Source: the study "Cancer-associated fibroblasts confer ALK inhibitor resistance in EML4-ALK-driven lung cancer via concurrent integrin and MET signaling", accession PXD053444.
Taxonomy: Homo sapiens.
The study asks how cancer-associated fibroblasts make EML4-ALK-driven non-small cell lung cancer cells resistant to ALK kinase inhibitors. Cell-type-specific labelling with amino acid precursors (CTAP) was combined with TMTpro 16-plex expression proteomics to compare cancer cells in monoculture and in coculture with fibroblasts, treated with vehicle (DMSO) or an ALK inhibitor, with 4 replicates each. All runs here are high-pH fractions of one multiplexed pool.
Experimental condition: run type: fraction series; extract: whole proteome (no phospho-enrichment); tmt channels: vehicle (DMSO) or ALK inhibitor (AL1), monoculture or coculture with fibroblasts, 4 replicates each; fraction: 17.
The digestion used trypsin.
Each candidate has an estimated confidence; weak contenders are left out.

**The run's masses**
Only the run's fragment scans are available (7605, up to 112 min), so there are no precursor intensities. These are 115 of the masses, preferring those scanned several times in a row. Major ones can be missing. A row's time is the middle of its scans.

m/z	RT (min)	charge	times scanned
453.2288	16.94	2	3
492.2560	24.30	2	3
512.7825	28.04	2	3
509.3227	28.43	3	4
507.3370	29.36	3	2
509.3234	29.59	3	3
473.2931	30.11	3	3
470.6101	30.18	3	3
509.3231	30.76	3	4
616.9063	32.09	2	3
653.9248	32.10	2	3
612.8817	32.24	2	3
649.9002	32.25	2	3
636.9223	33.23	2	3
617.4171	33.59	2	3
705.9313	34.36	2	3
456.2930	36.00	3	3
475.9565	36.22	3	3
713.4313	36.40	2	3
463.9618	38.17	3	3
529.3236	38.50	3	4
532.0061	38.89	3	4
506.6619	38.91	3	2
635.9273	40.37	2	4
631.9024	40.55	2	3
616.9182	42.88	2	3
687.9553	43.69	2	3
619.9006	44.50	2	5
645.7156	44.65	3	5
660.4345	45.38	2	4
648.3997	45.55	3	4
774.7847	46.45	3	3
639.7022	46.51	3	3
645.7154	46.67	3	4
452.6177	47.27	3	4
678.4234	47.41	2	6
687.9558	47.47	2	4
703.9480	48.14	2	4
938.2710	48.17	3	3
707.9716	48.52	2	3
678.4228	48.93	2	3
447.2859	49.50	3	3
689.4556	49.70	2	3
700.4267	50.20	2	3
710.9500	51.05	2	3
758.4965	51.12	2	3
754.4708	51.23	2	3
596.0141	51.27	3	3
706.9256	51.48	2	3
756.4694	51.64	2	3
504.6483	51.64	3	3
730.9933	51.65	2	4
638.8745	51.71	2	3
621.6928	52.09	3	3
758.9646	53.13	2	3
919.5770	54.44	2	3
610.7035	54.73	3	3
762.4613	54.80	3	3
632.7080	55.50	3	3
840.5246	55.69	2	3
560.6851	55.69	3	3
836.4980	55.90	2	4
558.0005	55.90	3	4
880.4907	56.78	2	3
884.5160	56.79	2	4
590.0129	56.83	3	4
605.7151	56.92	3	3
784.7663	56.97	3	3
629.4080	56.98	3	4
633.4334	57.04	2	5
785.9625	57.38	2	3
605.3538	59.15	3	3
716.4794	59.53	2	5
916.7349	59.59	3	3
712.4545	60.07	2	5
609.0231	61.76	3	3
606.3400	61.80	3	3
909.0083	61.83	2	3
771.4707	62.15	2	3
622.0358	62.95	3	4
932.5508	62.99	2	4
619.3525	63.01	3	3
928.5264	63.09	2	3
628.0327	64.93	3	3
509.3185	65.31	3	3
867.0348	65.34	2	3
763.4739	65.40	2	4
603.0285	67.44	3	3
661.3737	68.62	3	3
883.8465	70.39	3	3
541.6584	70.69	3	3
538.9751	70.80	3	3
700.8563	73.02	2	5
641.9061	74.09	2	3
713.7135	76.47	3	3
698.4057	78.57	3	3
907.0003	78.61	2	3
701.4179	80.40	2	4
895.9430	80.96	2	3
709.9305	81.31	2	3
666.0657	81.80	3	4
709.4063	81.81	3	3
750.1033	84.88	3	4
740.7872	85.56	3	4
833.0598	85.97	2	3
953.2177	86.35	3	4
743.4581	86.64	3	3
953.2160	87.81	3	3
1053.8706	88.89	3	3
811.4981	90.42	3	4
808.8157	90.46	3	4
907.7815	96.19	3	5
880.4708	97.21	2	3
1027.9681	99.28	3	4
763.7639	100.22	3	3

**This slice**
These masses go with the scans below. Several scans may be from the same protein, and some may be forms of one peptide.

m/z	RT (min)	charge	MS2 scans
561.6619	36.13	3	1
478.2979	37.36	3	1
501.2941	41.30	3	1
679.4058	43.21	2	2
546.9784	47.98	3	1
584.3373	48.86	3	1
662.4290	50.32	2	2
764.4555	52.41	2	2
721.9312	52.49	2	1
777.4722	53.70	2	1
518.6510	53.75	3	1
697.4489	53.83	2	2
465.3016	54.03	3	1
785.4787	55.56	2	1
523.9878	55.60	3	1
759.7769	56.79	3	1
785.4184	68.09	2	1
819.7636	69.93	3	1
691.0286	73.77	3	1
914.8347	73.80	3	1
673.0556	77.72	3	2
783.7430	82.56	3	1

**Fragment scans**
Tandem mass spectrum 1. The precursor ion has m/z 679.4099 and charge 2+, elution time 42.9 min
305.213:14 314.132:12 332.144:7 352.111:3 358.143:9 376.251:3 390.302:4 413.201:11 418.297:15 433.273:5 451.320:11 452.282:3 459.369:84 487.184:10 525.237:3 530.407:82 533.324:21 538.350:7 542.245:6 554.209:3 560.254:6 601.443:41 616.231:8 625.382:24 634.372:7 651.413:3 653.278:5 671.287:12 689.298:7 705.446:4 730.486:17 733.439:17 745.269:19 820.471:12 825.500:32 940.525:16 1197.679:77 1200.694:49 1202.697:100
Rank 1: [TMTpro]-LDTVSSK[TMTpro] - 0.99
Source protein: DNA repair protein RAD50 (RAD50, Q92878)
Annotation:
305.213 14 whole tag
314.132 12 ?
332.144 7 ?
352.111 3 ?
358.143 9 ?
376.251 3 ?
390.302 4 a1
413.201 11 ?
418.297 15 b1
433.273 5 ?
451.320 11 y1
452.282 3 ?
459.369 84 ?
487.184 10 ?
525.237 3 ?
530.407 82 ?
533.324 21 b2
538.350 7 y2
542.245 6 ?
554.209 3 ?
560.254 6 ?
601.443 41 ?
616.231 8 ?
625.382 24 y3
634.372 7 b3
651.413 3 ?
653.278 5 ?
671.287 12 ?
689.298 7 ?
705.446 4 a4
730.486 17 ?
733.439 17 b4
745.269 19 ?
820.471 12 b5
825.500 32 y5
940.525 16 y6
1197.679 77 ?
1200.694 49 ?
1202.697 100 ?

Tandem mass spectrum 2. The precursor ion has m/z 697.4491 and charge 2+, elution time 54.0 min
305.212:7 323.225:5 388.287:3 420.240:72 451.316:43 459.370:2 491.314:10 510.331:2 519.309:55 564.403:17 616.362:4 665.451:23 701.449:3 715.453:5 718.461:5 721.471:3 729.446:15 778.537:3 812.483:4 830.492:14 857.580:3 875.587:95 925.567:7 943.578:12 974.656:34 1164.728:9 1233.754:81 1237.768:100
Rank 1: [TMTpro]-DVPLTIK[TMTpro] - 0.99
Source protein: Lysosomal acid glucosylceramidase (GBA1, P04062)
Annotation:
305.212 7 whole tag
323.225 5 ?
388.287 3 ?
420.240 72 b1
451.316 43 y1
459.370 2 ?
491.314 10 a2
510.331 2 ?
519.309 55 b2
564.403 17 y2
616.362 4 b3
665.451 23 y3
701.449 3 a4
715.453 5 ?
718.461 5 ?
721.471 3 ?
729.446 15 b4
778.537 3 y4
812.483 4 b5-H2O
830.492 14 b5
857.580 3 y5-H2O
875.587 95 y5
925.567 7 b6-H2O
943.578 12 b6
974.656 34 y6
1164.728 9 ?
1233.754 81 ?
1237.768 100 ?

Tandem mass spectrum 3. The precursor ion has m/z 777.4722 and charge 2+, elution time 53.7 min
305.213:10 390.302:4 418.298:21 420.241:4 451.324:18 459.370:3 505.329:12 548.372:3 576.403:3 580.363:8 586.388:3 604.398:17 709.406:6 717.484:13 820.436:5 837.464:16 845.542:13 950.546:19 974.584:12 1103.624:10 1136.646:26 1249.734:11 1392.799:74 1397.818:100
Rank 1: [TMTpro]-LSVLQEEK[TMTpro] - 0.85 / [TMTpro]-ISVLQEEK[TMTpro] - 0.15
The sequence fits with Ile and with Leu.
Source protein: KN motif and ankyrin repeat domain-containing protein 2 (KANK2, Q63ZY3) (or a close relative)
Annotation under the best match:
305.213 10 whole tag
390.302 4 a1
418.298 21 b1
420.241 4 ?
451.324 18 y1
459.370 3 ?
505.329 12 b2
548.372 3 ?
576.403 3 a3
580.363 8 y2
586.388 3 b3-H2O
604.398 17 b3
709.406 6 y3
717.484 13 b4
820.436 5 y4-NH3
837.464 16 y4
845.542 13 b5
950.546 19 y5
974.584 12 b6
1103.624 10 b7
1136.646 26 y7
1249.734 11 ?
1392.799 74 ?
1397.818 100 ?

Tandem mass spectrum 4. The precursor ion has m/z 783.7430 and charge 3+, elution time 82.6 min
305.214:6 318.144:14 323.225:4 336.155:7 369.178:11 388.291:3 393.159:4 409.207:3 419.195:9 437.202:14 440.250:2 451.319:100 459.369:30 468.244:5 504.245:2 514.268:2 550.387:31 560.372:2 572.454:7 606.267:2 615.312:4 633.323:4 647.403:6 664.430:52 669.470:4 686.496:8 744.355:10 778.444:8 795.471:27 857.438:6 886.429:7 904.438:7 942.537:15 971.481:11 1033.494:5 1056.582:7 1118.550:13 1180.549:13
Rank 1: TSFTPVGDVFELNFMNVK[TMTpro] - 0.99
Source protein: Dolichyl-diphosphooligosaccharide--protein glycosyltransferase subunit 2 (RPN2, P04844)
Annotation:
305.214 6 whole tag
318.144 14 b3-H2O
323.225 4 ?
336.155 7 b3
369.178 11 int. PVGD
388.291 3 ?
393.159 4 int. NFM
409.207 3 a4
419.195 9 b4-H2O
437.202 14 b4
440.250 2 ?
451.319 100 y1
459.369 30 ?
468.244 5 int. PVGDV
504.245 2 int. FELN
514.268 2 ?
550.387 31 y2
560.372 2 ?
572.454 7 ?
606.267 2 ?
615.312 4 b6-H2O
633.323 4 b6
647.403 6 y3-NH3
664.430 52 y3
669.470 4 ?
686.496 8 ?
744.355 10 ?
778.444 8 y4-NH3
795.471 27 y4
857.438 6 ?
886.429 7 b9-H2O
904.438 7 b9
942.537 15 y5
971.481 11 ?
1033.494 5 b10-H2O
1056.582 7 y6
1118.550 13 ?
1180.549 13 b11

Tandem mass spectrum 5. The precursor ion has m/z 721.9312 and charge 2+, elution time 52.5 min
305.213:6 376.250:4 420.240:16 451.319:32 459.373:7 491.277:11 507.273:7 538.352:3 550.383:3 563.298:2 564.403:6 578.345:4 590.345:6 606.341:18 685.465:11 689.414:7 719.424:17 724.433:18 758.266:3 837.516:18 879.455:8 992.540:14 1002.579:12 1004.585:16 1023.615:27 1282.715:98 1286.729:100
Rank 1: [TMTpro]-DSVIC[Carbamidomethyl]LK[TMTpro] - 0.99
Source protein: Complement decay-accelerating factor (CD55, P08174)
Annotation:
305.213 6 whole tag
376.250 4 ?
420.240 16 b1
451.319 32 y1
459.373 7 ?
491.277 11 ?
507.273 7 b2
538.352 3 ?
550.383 3 ?
563.298 2 ?
564.403 6 y2
578.345 4 a3
590.345 6 ?
606.341 18 b3
685.465 11 ?
689.414 7 ?
719.424 17 b4
724.433 18 y3
758.266 3 ?
837.516 18 y4
879.455 8 b5
992.540 14 b6
1002.579 12 ?
1004.585 16 ?
1023.615 27 y6
1282.715 98 ?
1286.729 100 ?

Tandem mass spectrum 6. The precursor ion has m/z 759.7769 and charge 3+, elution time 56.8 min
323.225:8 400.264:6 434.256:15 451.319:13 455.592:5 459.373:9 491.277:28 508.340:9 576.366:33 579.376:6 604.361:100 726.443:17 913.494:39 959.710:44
Rank 1: [TMTpro]-EGIPPDQQRLIFAGK[TMTpro] - 0.99
Source protein: Ubiquitin-ribosomal protein eL40 fusion protein (UBA52, P62987) (or a close relative)
Annotation:
323.225 8 ?
400.264 6 ?
434.256 15 b1
451.319 13 y1
455.592 5 ?
459.373 9 ?
491.277 28 b2
508.340 9 y2
576.366 33 a3
579.376 6 y3
604.361 100 b3
726.443 17 y4
913.494 39 b6
959.710 44 ?

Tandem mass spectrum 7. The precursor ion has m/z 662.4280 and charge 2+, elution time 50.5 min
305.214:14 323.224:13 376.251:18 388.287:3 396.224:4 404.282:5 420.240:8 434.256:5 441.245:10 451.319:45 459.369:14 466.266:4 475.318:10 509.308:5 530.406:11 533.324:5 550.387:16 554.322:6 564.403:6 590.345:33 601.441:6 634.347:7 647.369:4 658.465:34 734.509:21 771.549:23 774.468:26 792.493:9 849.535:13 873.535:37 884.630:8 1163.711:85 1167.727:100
Rank 1: [TMTpro]-AVDALVK[TMTpro] - 0.95
Source protein: Mothers against decapentaplegic homolog 5 (SMAD5, Q99717) (or a close relative)
Annotation:
305.214 14 whole tag
323.224 13 ?
376.251 18 b1
388.287 3 ?
396.224 4 ?
404.282 5 ?
420.240 8 ?
434.256 5 ?
441.245 10 ?
451.319 45 y1
459.369 14 ?
466.266 4 ?
475.318 10 b2
509.308 5 ?
530.406 11 ?
533.324 5 ?
550.387 16 y2
554.322 6 ?
564.403 6 ?
590.345 33 b3
601.441 6 ?
634.347 7 ?
647.369 4 ?
658.465 34 ?
734.509 21 y4
771.549 23 ?
774.468 26 b5
792.493 9 ?
849.535 13 y5
873.535 37 b6
884.630 8 ?
1163.711 85 ?
1167.727 100 ?

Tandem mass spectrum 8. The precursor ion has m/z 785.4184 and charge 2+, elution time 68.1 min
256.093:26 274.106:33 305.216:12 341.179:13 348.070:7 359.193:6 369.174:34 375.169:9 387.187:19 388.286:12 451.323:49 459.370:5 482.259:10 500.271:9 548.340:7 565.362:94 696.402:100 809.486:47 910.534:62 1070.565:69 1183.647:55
Rank 1: DGTILC[Carbamidomethyl]TLMNK[TMTpro] - 0.99
Source protein: Calponin-2 (CNN2, Q99439)
Annotation:
256.093 26 b3-H2O
274.106 33 b3
305.216 12 whole tag
341.179 13 ?
348.070 7 ?
359.193 6 a4
369.174 34 b4-H2O
375.169 9 int. LC[Carbamidomethyl]T
387.187 19 b4
388.286 12 ?
451.323 49 y1
459.370 5 ?
482.259 10 b5-H2O
500.271 9 b5
548.340 7 y2-NH3
565.362 94 y2
696.402 100 y3
809.486 47 y4
910.534 62 y5
1070.565 69 y6
1183.647 55 y7

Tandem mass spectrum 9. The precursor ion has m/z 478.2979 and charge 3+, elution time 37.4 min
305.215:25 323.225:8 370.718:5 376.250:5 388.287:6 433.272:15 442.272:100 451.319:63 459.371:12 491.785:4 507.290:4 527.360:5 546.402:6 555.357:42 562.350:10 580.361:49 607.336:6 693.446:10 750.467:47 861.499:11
Rank 1: [TMTpro]-HIQGLEK[TMTpro] - 0.99
Source protein: Eukaryotic translation initiation factor 2D (EIF2D, P41214)
Annotation:
305.215 25 whole tag
323.225 8 ?
370.718 5 b4++
376.250 5 ?
388.287 6 ?
433.272 15 ?
442.272 100 b1
451.319 63 y1
459.371 12 ?
491.785 4 b6++
507.290 4 ?
527.360 5 a2
546.402 6 ?
555.357 42 b2
562.350 10 y2-H2O
580.361 49 y2
607.336 6 ?
693.446 10 y3
750.467 47 y4
861.499 11 y5-NH3

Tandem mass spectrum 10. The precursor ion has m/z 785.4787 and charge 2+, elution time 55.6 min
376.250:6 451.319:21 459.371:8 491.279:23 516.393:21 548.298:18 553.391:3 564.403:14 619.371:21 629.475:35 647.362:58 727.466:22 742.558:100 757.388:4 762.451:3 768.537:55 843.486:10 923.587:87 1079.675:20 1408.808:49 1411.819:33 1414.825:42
Rank 1: [TMTpro]-ADGVPVYLK[TMTpro] - 0.99
Source protein: Cytochrome c oxidase subunit 7A2-like, mitochondrial (COX7A2L, O14548)
Annotation:
376.250 6 b1
451.319 21 y1
459.371 8 ?
491.279 23 b2
516.393 21 ?
548.298 18 b3
553.391 3 ?
564.403 14 y2
619.371 21 a4
629.475 35 ?
647.362 58 b4
727.466 22 y3
742.558 100 ?
757.388 4 ?
762.451 3 ?
768.537 55 ?
843.486 10 b6
923.587 87 y5
1079.675 20 y7
1408.808 49 ?
1411.819 33 ?
1414.825 42 ?

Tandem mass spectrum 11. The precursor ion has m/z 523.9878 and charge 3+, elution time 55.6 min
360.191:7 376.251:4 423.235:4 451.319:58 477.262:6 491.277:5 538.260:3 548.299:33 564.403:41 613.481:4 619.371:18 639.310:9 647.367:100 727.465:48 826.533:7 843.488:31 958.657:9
Same neutral mass as scan 10, in a different charge state and at about the same time. The peaks in common include scan 10's b1, b2, b3, b4, b6, y1, y2 and y3.
Rank 1: [TMTpro]-ADGVPVYLK[TMTpro] - 0.99
Source protein: Cytochrome c oxidase subunit 7A2-like, mitochondrial (COX7A2L, O14548)
Annotation:
360.191 7 int. PVY
376.251 4 b1
423.235 4 ?
451.319 58 y1
477.262 6 ?
491.277 5 b2
538.260 3 ?
548.299 33 b3
564.403 41 y2
613.481 4 ?
619.371 18 a4
639.310 9 ?
647.367 100 b4
727.465 48 y3
826.533 7 y4
843.488 31 b6
958.657 9 ?

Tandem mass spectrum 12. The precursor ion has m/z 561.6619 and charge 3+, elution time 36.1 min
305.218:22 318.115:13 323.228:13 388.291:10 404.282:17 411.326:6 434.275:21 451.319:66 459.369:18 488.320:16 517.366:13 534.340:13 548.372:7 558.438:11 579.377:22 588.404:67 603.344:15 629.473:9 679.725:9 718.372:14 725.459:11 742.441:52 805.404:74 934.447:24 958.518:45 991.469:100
Rank 1: [TMTpro]-VIAHSEYQK[TMTpro] - 0.99
Source protein: 5-formyltetrahydrofolate cyclo-ligase (MTHFS, P49914)
Annotation:
305.218 22 ?
318.115 13 ?
323.228 13 ?
388.291 10 ?
404.282 17 b1
411.326 6 ?
434.275 21 ?
451.319 66 y1
459.369 18 ?
488.320 16 ?
517.366 13 b2
534.340 13 ?
548.372 7 ?
558.438 11 ?
579.377 22 y2
588.404 67 b3
603.344 15 ?
629.473 9 ?
679.725 9 ?
718.372 14 ?
725.459 11 b4
742.441 52 y3
805.404 74 ?
934.447 24 ?
958.518 45 y5
991.469 100 ?

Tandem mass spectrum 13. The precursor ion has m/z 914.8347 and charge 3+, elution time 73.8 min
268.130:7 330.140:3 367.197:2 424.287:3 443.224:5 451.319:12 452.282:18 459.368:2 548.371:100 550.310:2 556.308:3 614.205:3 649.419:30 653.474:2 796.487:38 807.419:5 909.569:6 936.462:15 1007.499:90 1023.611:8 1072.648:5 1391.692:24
Rank 1: [TMTpro]-FPEEEAPSTVLSQNLFTPK[TMTpro] - 0.99
Source protein: Dolichyl-diphosphooligosaccharide--protein glycosyltransferase subunit 2 (RPN2, P04844)
Annotation:
268.130 7 ?
330.140 3 int. SQN
367.197 2 ?
424.287 3 a1
443.224 5 int. LSQN
451.319 12 y1
452.282 18 b1
459.368 2 ?
548.371 100 y2
550.310 2 ?
556.308 3 ?
614.205 3 ?
649.419 30 y3
653.474 2 ?
796.487 38 y4
807.419 5 b4
909.569 6 y5
936.462 15 b5
1007.499 90 b6
1023.611 8 y6
1072.648 5 ?
1391.692 24 b10

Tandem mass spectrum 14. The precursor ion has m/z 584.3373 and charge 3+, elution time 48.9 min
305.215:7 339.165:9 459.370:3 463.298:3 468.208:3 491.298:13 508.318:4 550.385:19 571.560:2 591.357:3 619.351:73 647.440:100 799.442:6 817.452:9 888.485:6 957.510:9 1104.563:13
Rank 1: [TMTpro]-WQPTASEPVK[TMTpro] - 0.99
Source protein: Cytokine-like nuclear factor N-PAC (GLYR1, Q49A26)
Annotation:
305.215 7 whole tag
339.165 9 ?
459.370 3 ?
463.298 3 a1
468.208 3 ?
491.298 13 b1
508.318 4 ?
550.385 19 y2
571.560 2 ?
591.357 3 a2
619.351 73 b2
647.440 100 y3
799.442 6 b4-H2O
817.452 9 b4
888.485 6 b5
957.510 9 b6-H2O
1104.563 13 b7

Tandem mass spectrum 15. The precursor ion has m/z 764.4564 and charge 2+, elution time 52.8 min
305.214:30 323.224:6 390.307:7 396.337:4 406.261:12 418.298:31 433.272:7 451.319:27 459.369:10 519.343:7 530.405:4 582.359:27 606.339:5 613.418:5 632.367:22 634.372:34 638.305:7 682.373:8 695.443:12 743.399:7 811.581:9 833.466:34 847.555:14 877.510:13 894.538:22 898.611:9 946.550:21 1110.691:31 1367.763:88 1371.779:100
Rank 1: [TMTpro]-TLDQAIMK[TMTpro] - 0.99
Source protein: DNA repair protein RAD50 (RAD50, Q92878)
Annotation:
305.214 30 whole tag
323.224 6 ?
390.307 7 ?
396.337 4 ?
406.261 12 b1
418.298 31 ?
433.272 7 ?
451.319 27 y1
459.369 10 ?
519.343 7 b2
530.405 4 ?
582.359 27 y2
606.339 5 ?
613.418 5 ?
632.367 22 ?
634.372 34 b3
638.305 7 ?
682.373 8 ?
695.443 12 y3
743.399 7 ?
811.581 9 ?
833.466 34 b5
847.555 14 ?
877.510 13 y5-NH3
894.538 22 y5
898.611 9 ?
946.550 21 b6
1110.691 31 ?
1367.763 88 ?
1371.779 100 ?

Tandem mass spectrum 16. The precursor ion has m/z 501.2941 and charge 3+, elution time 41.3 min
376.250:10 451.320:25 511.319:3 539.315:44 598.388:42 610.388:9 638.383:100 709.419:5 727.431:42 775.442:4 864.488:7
Rank 1: [TMTpro]-AYVHEFK[TMTpro] - 0.99
Source protein: Aminopeptidase B (RNPEP, Q9H4A4)
Annotation:
376.250 10 b1
451.320 25 y1
511.319 3 a2
539.315 44 b2
598.388 42 y2
610.388 9 a3
638.383 100 b3
709.419 5 y3-H2O
727.431 42 y3
775.442 4 b4
864.488 7 y4

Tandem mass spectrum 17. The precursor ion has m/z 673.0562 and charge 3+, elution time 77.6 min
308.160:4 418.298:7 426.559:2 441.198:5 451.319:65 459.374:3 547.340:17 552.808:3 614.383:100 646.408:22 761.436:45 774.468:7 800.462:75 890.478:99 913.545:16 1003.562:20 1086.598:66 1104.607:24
Rank 1: [TMTpro]-LEVDEITLWYK[TMTpro] - 0.99
Source protein: Prolyl endopeptidase FAP (FAP, Q12884)
Annotation:
308.160 4 ?
418.298 7 b1
426.559 2 ?
441.198 5 ?
451.319 65 y1
459.374 3 ?
547.340 17 b2
552.808 3 ?
614.383 100 y2
646.408 22 b3
761.436 45 b4
774.468 7 ?
800.462 75 y3
890.478 99 b5
913.545 16 y4
1003.562 20 b6
1086.598 66 b7-H2O
1104.607 24 b7

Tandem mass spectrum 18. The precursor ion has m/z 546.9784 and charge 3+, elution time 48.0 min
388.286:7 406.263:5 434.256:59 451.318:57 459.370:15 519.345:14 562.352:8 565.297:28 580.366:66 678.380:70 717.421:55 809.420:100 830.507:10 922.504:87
Rank 1: [TMTpro]-EMLMLHEK[TMTpro] - 0.99
Source protein: Biogenesis of lysosome-related organelles complex 1 subunit 6 (BLOC1S6, Q9UL45)
Annotation:
388.286 7 ?
406.263 5 a1
434.256 59 b1
451.318 57 y1
459.370 15 ?
519.345 14 ?
562.352 8 y2-H2O
565.297 28 b2
580.366 66 y2
678.380 70 b3
717.421 55 y3
809.420 100 b4
830.507 10 y4
922.504 87 b5

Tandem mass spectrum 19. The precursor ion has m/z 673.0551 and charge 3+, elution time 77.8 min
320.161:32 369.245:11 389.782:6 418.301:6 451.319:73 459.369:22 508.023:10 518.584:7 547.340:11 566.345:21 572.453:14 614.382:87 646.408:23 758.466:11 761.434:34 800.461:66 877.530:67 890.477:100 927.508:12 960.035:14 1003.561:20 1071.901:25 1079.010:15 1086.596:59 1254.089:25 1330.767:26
The same precursor as scan 17 and at about the same time. The peaks in common include scan 17's b2, b3, b4, b5, b6, y1, y2 and y3.
Rank 1: [TMTpro]-LEVDEITLWYK[TMTpro] - 0.99
Source protein: Prolyl endopeptidase FAP (FAP, Q12884)
Annotation:
320.161 32 ?
369.245 11 ?
389.782 6 ?
418.301 6 b1
451.319 73 y1
459.369 22 ?
508.023 10 ?
518.584 7 ?
547.340 11 b2
566.345 21 ?
572.453 14 ?
614.382 87 y2
646.408 23 b3
758.466 11 ?
761.434 34 b4
800.461 66 y3
877.530 67 ?
890.477 100 b5
927.508 12 ?
960.035 14 ?
1003.561 20 b6
1071.901 25 ?
1079.010 15 ?
1086.596 59 b7-H2O
1254.089 25 ?
1330.767 26 ?

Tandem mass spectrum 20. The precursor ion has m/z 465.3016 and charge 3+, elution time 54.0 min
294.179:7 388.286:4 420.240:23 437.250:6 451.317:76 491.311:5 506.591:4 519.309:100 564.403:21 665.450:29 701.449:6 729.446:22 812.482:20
Same neutral mass as scan 2, in a different charge state and at about the same time. Shared peaks include that scan's b1, b2, b4, y1, y2 and y3.
Rank 1: [TMTpro]-DVPLTIK[TMTpro] - 0.99
Source protein: Lysosomal acid glucosylceramidase (GBA1, P04062)
Annotation:
294.179 7 ?
388.286 4 ?
420.240 23 b1
437.250 6 ?
451.317 76 y1
491.311 5 a2
506.591 4 ?
519.309 100 b2
564.403 21 y2
665.450 29 y3
701.449 6 a4
729.446 22 b4
812.482 20 b5-H2O

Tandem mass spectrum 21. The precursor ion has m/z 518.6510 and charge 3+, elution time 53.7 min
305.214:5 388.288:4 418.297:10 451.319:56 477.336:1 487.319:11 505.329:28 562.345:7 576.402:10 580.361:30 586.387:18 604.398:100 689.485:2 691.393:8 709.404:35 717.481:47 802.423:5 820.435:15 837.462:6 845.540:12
Same neutral mass as scan 3, in a different charge state and at about the same time. Shared peaks include scan 3's b2, b3, b4, b5, y1, y2, y3 and y4.
Rank 1: [TMTpro]-LSVLQEEK[TMTpro] - 0.85 / [TMTpro]-ISVLQEEK[TMTpro] - 0.15
The sequence fits with Ile and with Leu.
Source protein: KN motif and ankyrin repeat domain-containing protein 2 (KANK2, Q63ZY3) (or a close relative)
Annotation under the best match:
305.214 5 whole tag
388.288 4 ?
418.297 10 b1
451.319 56 y1
477.336 1 a2
487.319 11 b2-H2O
505.329 28 b2
562.345 7 y2-H2O
576.402 10 a3
580.361 30 y2
586.387 18 b3-H2O
604.398 100 b3
689.485 2 a4
691.393 8 y3-H2O
709.404 35 y3
717.481 47 b4
802.423 5 ?
820.435 15 y4-NH3
837.462 6 y4
845.540 12 b5

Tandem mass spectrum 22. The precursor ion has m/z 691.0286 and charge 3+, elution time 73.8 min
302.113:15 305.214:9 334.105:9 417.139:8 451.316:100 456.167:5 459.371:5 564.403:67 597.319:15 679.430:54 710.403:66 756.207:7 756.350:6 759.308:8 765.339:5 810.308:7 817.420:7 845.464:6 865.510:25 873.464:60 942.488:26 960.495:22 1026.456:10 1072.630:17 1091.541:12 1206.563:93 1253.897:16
Rank 1: [TMTpro]-YELYSMDWDLK[TMTpro] - 0.99
Source protein: Vacuolar protein sorting-associated protein 16 homolog (VPS16, Q9H269)
Annotation:
302.113 15 int. DW
305.214 9 whole tag
334.105 9 int. SMD
417.139 8 int. DWD
451.316 100 y1
456.167 5 ?
459.371 5 ?
564.403 67 y2
597.319 15 b2
679.430 54 y3
710.403 66 b3
756.207 7 ?
756.350 6 ?
759.308 8 ?
765.339 5 ?
810.308 7 ?
817.420 7 ?
845.464 6 ?
865.510 25 y4
873.464 60 b4
942.488 26 b5-H2O
960.495 22 b5
1026.456 10 ?
1072.630 17 ?
1091.541 12 b6
1206.563 93 b7
1253.897 16 ?

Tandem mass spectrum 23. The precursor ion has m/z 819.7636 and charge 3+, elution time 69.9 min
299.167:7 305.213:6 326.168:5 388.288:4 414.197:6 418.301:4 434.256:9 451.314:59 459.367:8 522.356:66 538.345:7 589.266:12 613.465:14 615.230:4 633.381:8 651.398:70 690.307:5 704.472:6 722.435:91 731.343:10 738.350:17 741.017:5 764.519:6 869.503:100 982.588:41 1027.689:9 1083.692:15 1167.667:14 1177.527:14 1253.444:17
Rank 1: [TMTpro]-EC[Carbamidomethyl]HSMLDINALFAEAK[TMTpro] - 0.99
Source protein: Biogenesis of lysosome-related organelles complex 1 subunit 6 (BLOC1S6, Q9UL45)
Annotation:
299.167 7 ?
305.213 6 whole tag
326.168 5 ?
388.288 4 ?
414.197 6 int. DINA
418.301 4 ?
434.256 9 b1
451.314 59 y1
459.367 8 ?
522.356 66 y2
538.345 7 ?
589.266 12 b7++
613.465 14 ?
615.230 4 ?
633.381 8 y3-H2O
651.398 70 y3
690.307 5 ?
704.472 6 ?
722.435 91 y4
731.343 10 b3
738.350 17 b10++
741.017 5 ?
764.519 6 ?
869.503 100 y5
982.588 41 y6
1027.689 9 ?
1083.692 15 ?
1167.667 14 y8
1177.527 14 b7
1253.444 17 ?

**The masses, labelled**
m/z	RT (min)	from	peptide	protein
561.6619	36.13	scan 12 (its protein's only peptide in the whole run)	[TMTpro]-VIAHSEYQK[TMTpro]	MTHFS (rests on one peptide)
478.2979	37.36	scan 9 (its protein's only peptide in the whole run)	[TMTpro]-HIQGLEK[TMTpro]	EIF2D (rests on one peptide)
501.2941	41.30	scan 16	[TMTpro]-AYVHEFK[TMTpro]	RNPEP
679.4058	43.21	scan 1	[TMTpro]-LDTVSSK[TMTpro]	RAD50
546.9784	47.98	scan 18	[TMTpro]-EMLMLHEK[TMTpro]	BLOC1S6
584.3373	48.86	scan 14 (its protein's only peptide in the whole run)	[TMTpro]-WQPTASEPVK[TMTpro]	GLYR1 (rests on one peptide)
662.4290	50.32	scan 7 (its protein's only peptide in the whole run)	[TMTpro]-AVDALVK[TMTpro]	SMAD5 (or a close relative) (rests on one peptide)
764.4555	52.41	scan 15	[TMTpro]-TLDQAIMK[TMTpro]	RAD50
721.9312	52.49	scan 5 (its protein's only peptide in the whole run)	[TMTpro]-DSVIC[Carbamidomethyl]LK[TMTpro]	CD55 (rests on one peptide)
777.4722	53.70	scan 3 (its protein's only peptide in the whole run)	[TMTpro]-LSVLQEEK[TMTpro]	KANK2 (or a close relative) (rests on one peptide)
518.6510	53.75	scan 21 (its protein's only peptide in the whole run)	[TMTpro]-LSVLQEEK[TMTpro]	KANK2 (or a close relative) (rests on one peptide)
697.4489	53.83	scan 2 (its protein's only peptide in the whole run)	[TMTpro]-DVPLTIK[TMTpro]	GBA1 (rests on one peptide)
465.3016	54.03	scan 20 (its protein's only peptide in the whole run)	[TMTpro]-DVPLTIK[TMTpro]	GBA1 (rests on one peptide)
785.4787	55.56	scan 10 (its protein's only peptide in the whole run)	[TMTpro]-ADGVPVYLK[TMTpro]	COX7A2L (rests on one peptide)
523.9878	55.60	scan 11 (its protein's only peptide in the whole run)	[TMTpro]-ADGVPVYLK[TMTpro]	COX7A2L (rests on one peptide)
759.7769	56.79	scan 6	[TMTpro]-EGIPPDQQRLIFAGK[TMTpro]	UBA52 (or a close relative)
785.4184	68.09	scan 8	DGTILC[Carbamidomethyl]TLMNK[TMTpro]	CNN2
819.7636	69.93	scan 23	[TMTpro]-EC[Carbamidomethyl]HSMLDINALFAEAK[TMTpro]	BLOC1S6
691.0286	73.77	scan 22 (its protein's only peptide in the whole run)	[TMTpro]-YELYSMDWDLK[TMTpro]	VPS16 (rests on one peptide)
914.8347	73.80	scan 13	[TMTpro]-FPEEEAPSTVLSQNLFTPK[TMTpro]	RPN2
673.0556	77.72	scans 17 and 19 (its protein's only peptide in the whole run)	[TMTpro]-LEVDEITLWYK[TMTpro]	FAP (rests on one peptide)
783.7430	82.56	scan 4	TSFTPVGDVFELNFMNVK[TMTpro]	RPN2

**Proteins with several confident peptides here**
- Scans 1 and 15: 2 peptides of DNA repair protein RAD50 (RAD50, Q92878). These scans cover residues 839-845 and 1127-1134 of its 1312 residues.
- Scans 4 and 13: 2 peptides of Dolichyl-diphosphooligosaccharide--protein glycosyltransferase subunit 2 (RPN2, P04844). These scans cover residues 323-340 and 505-523 of its 631 residues.
- Scans 18 and 23: 2 peptides of Biogenesis of lysosome-related organelles complex 1 subunit 6 (BLOC1S6, Q9UL45). These scans cover residues 94-109 and 121-128 of its 172 residues.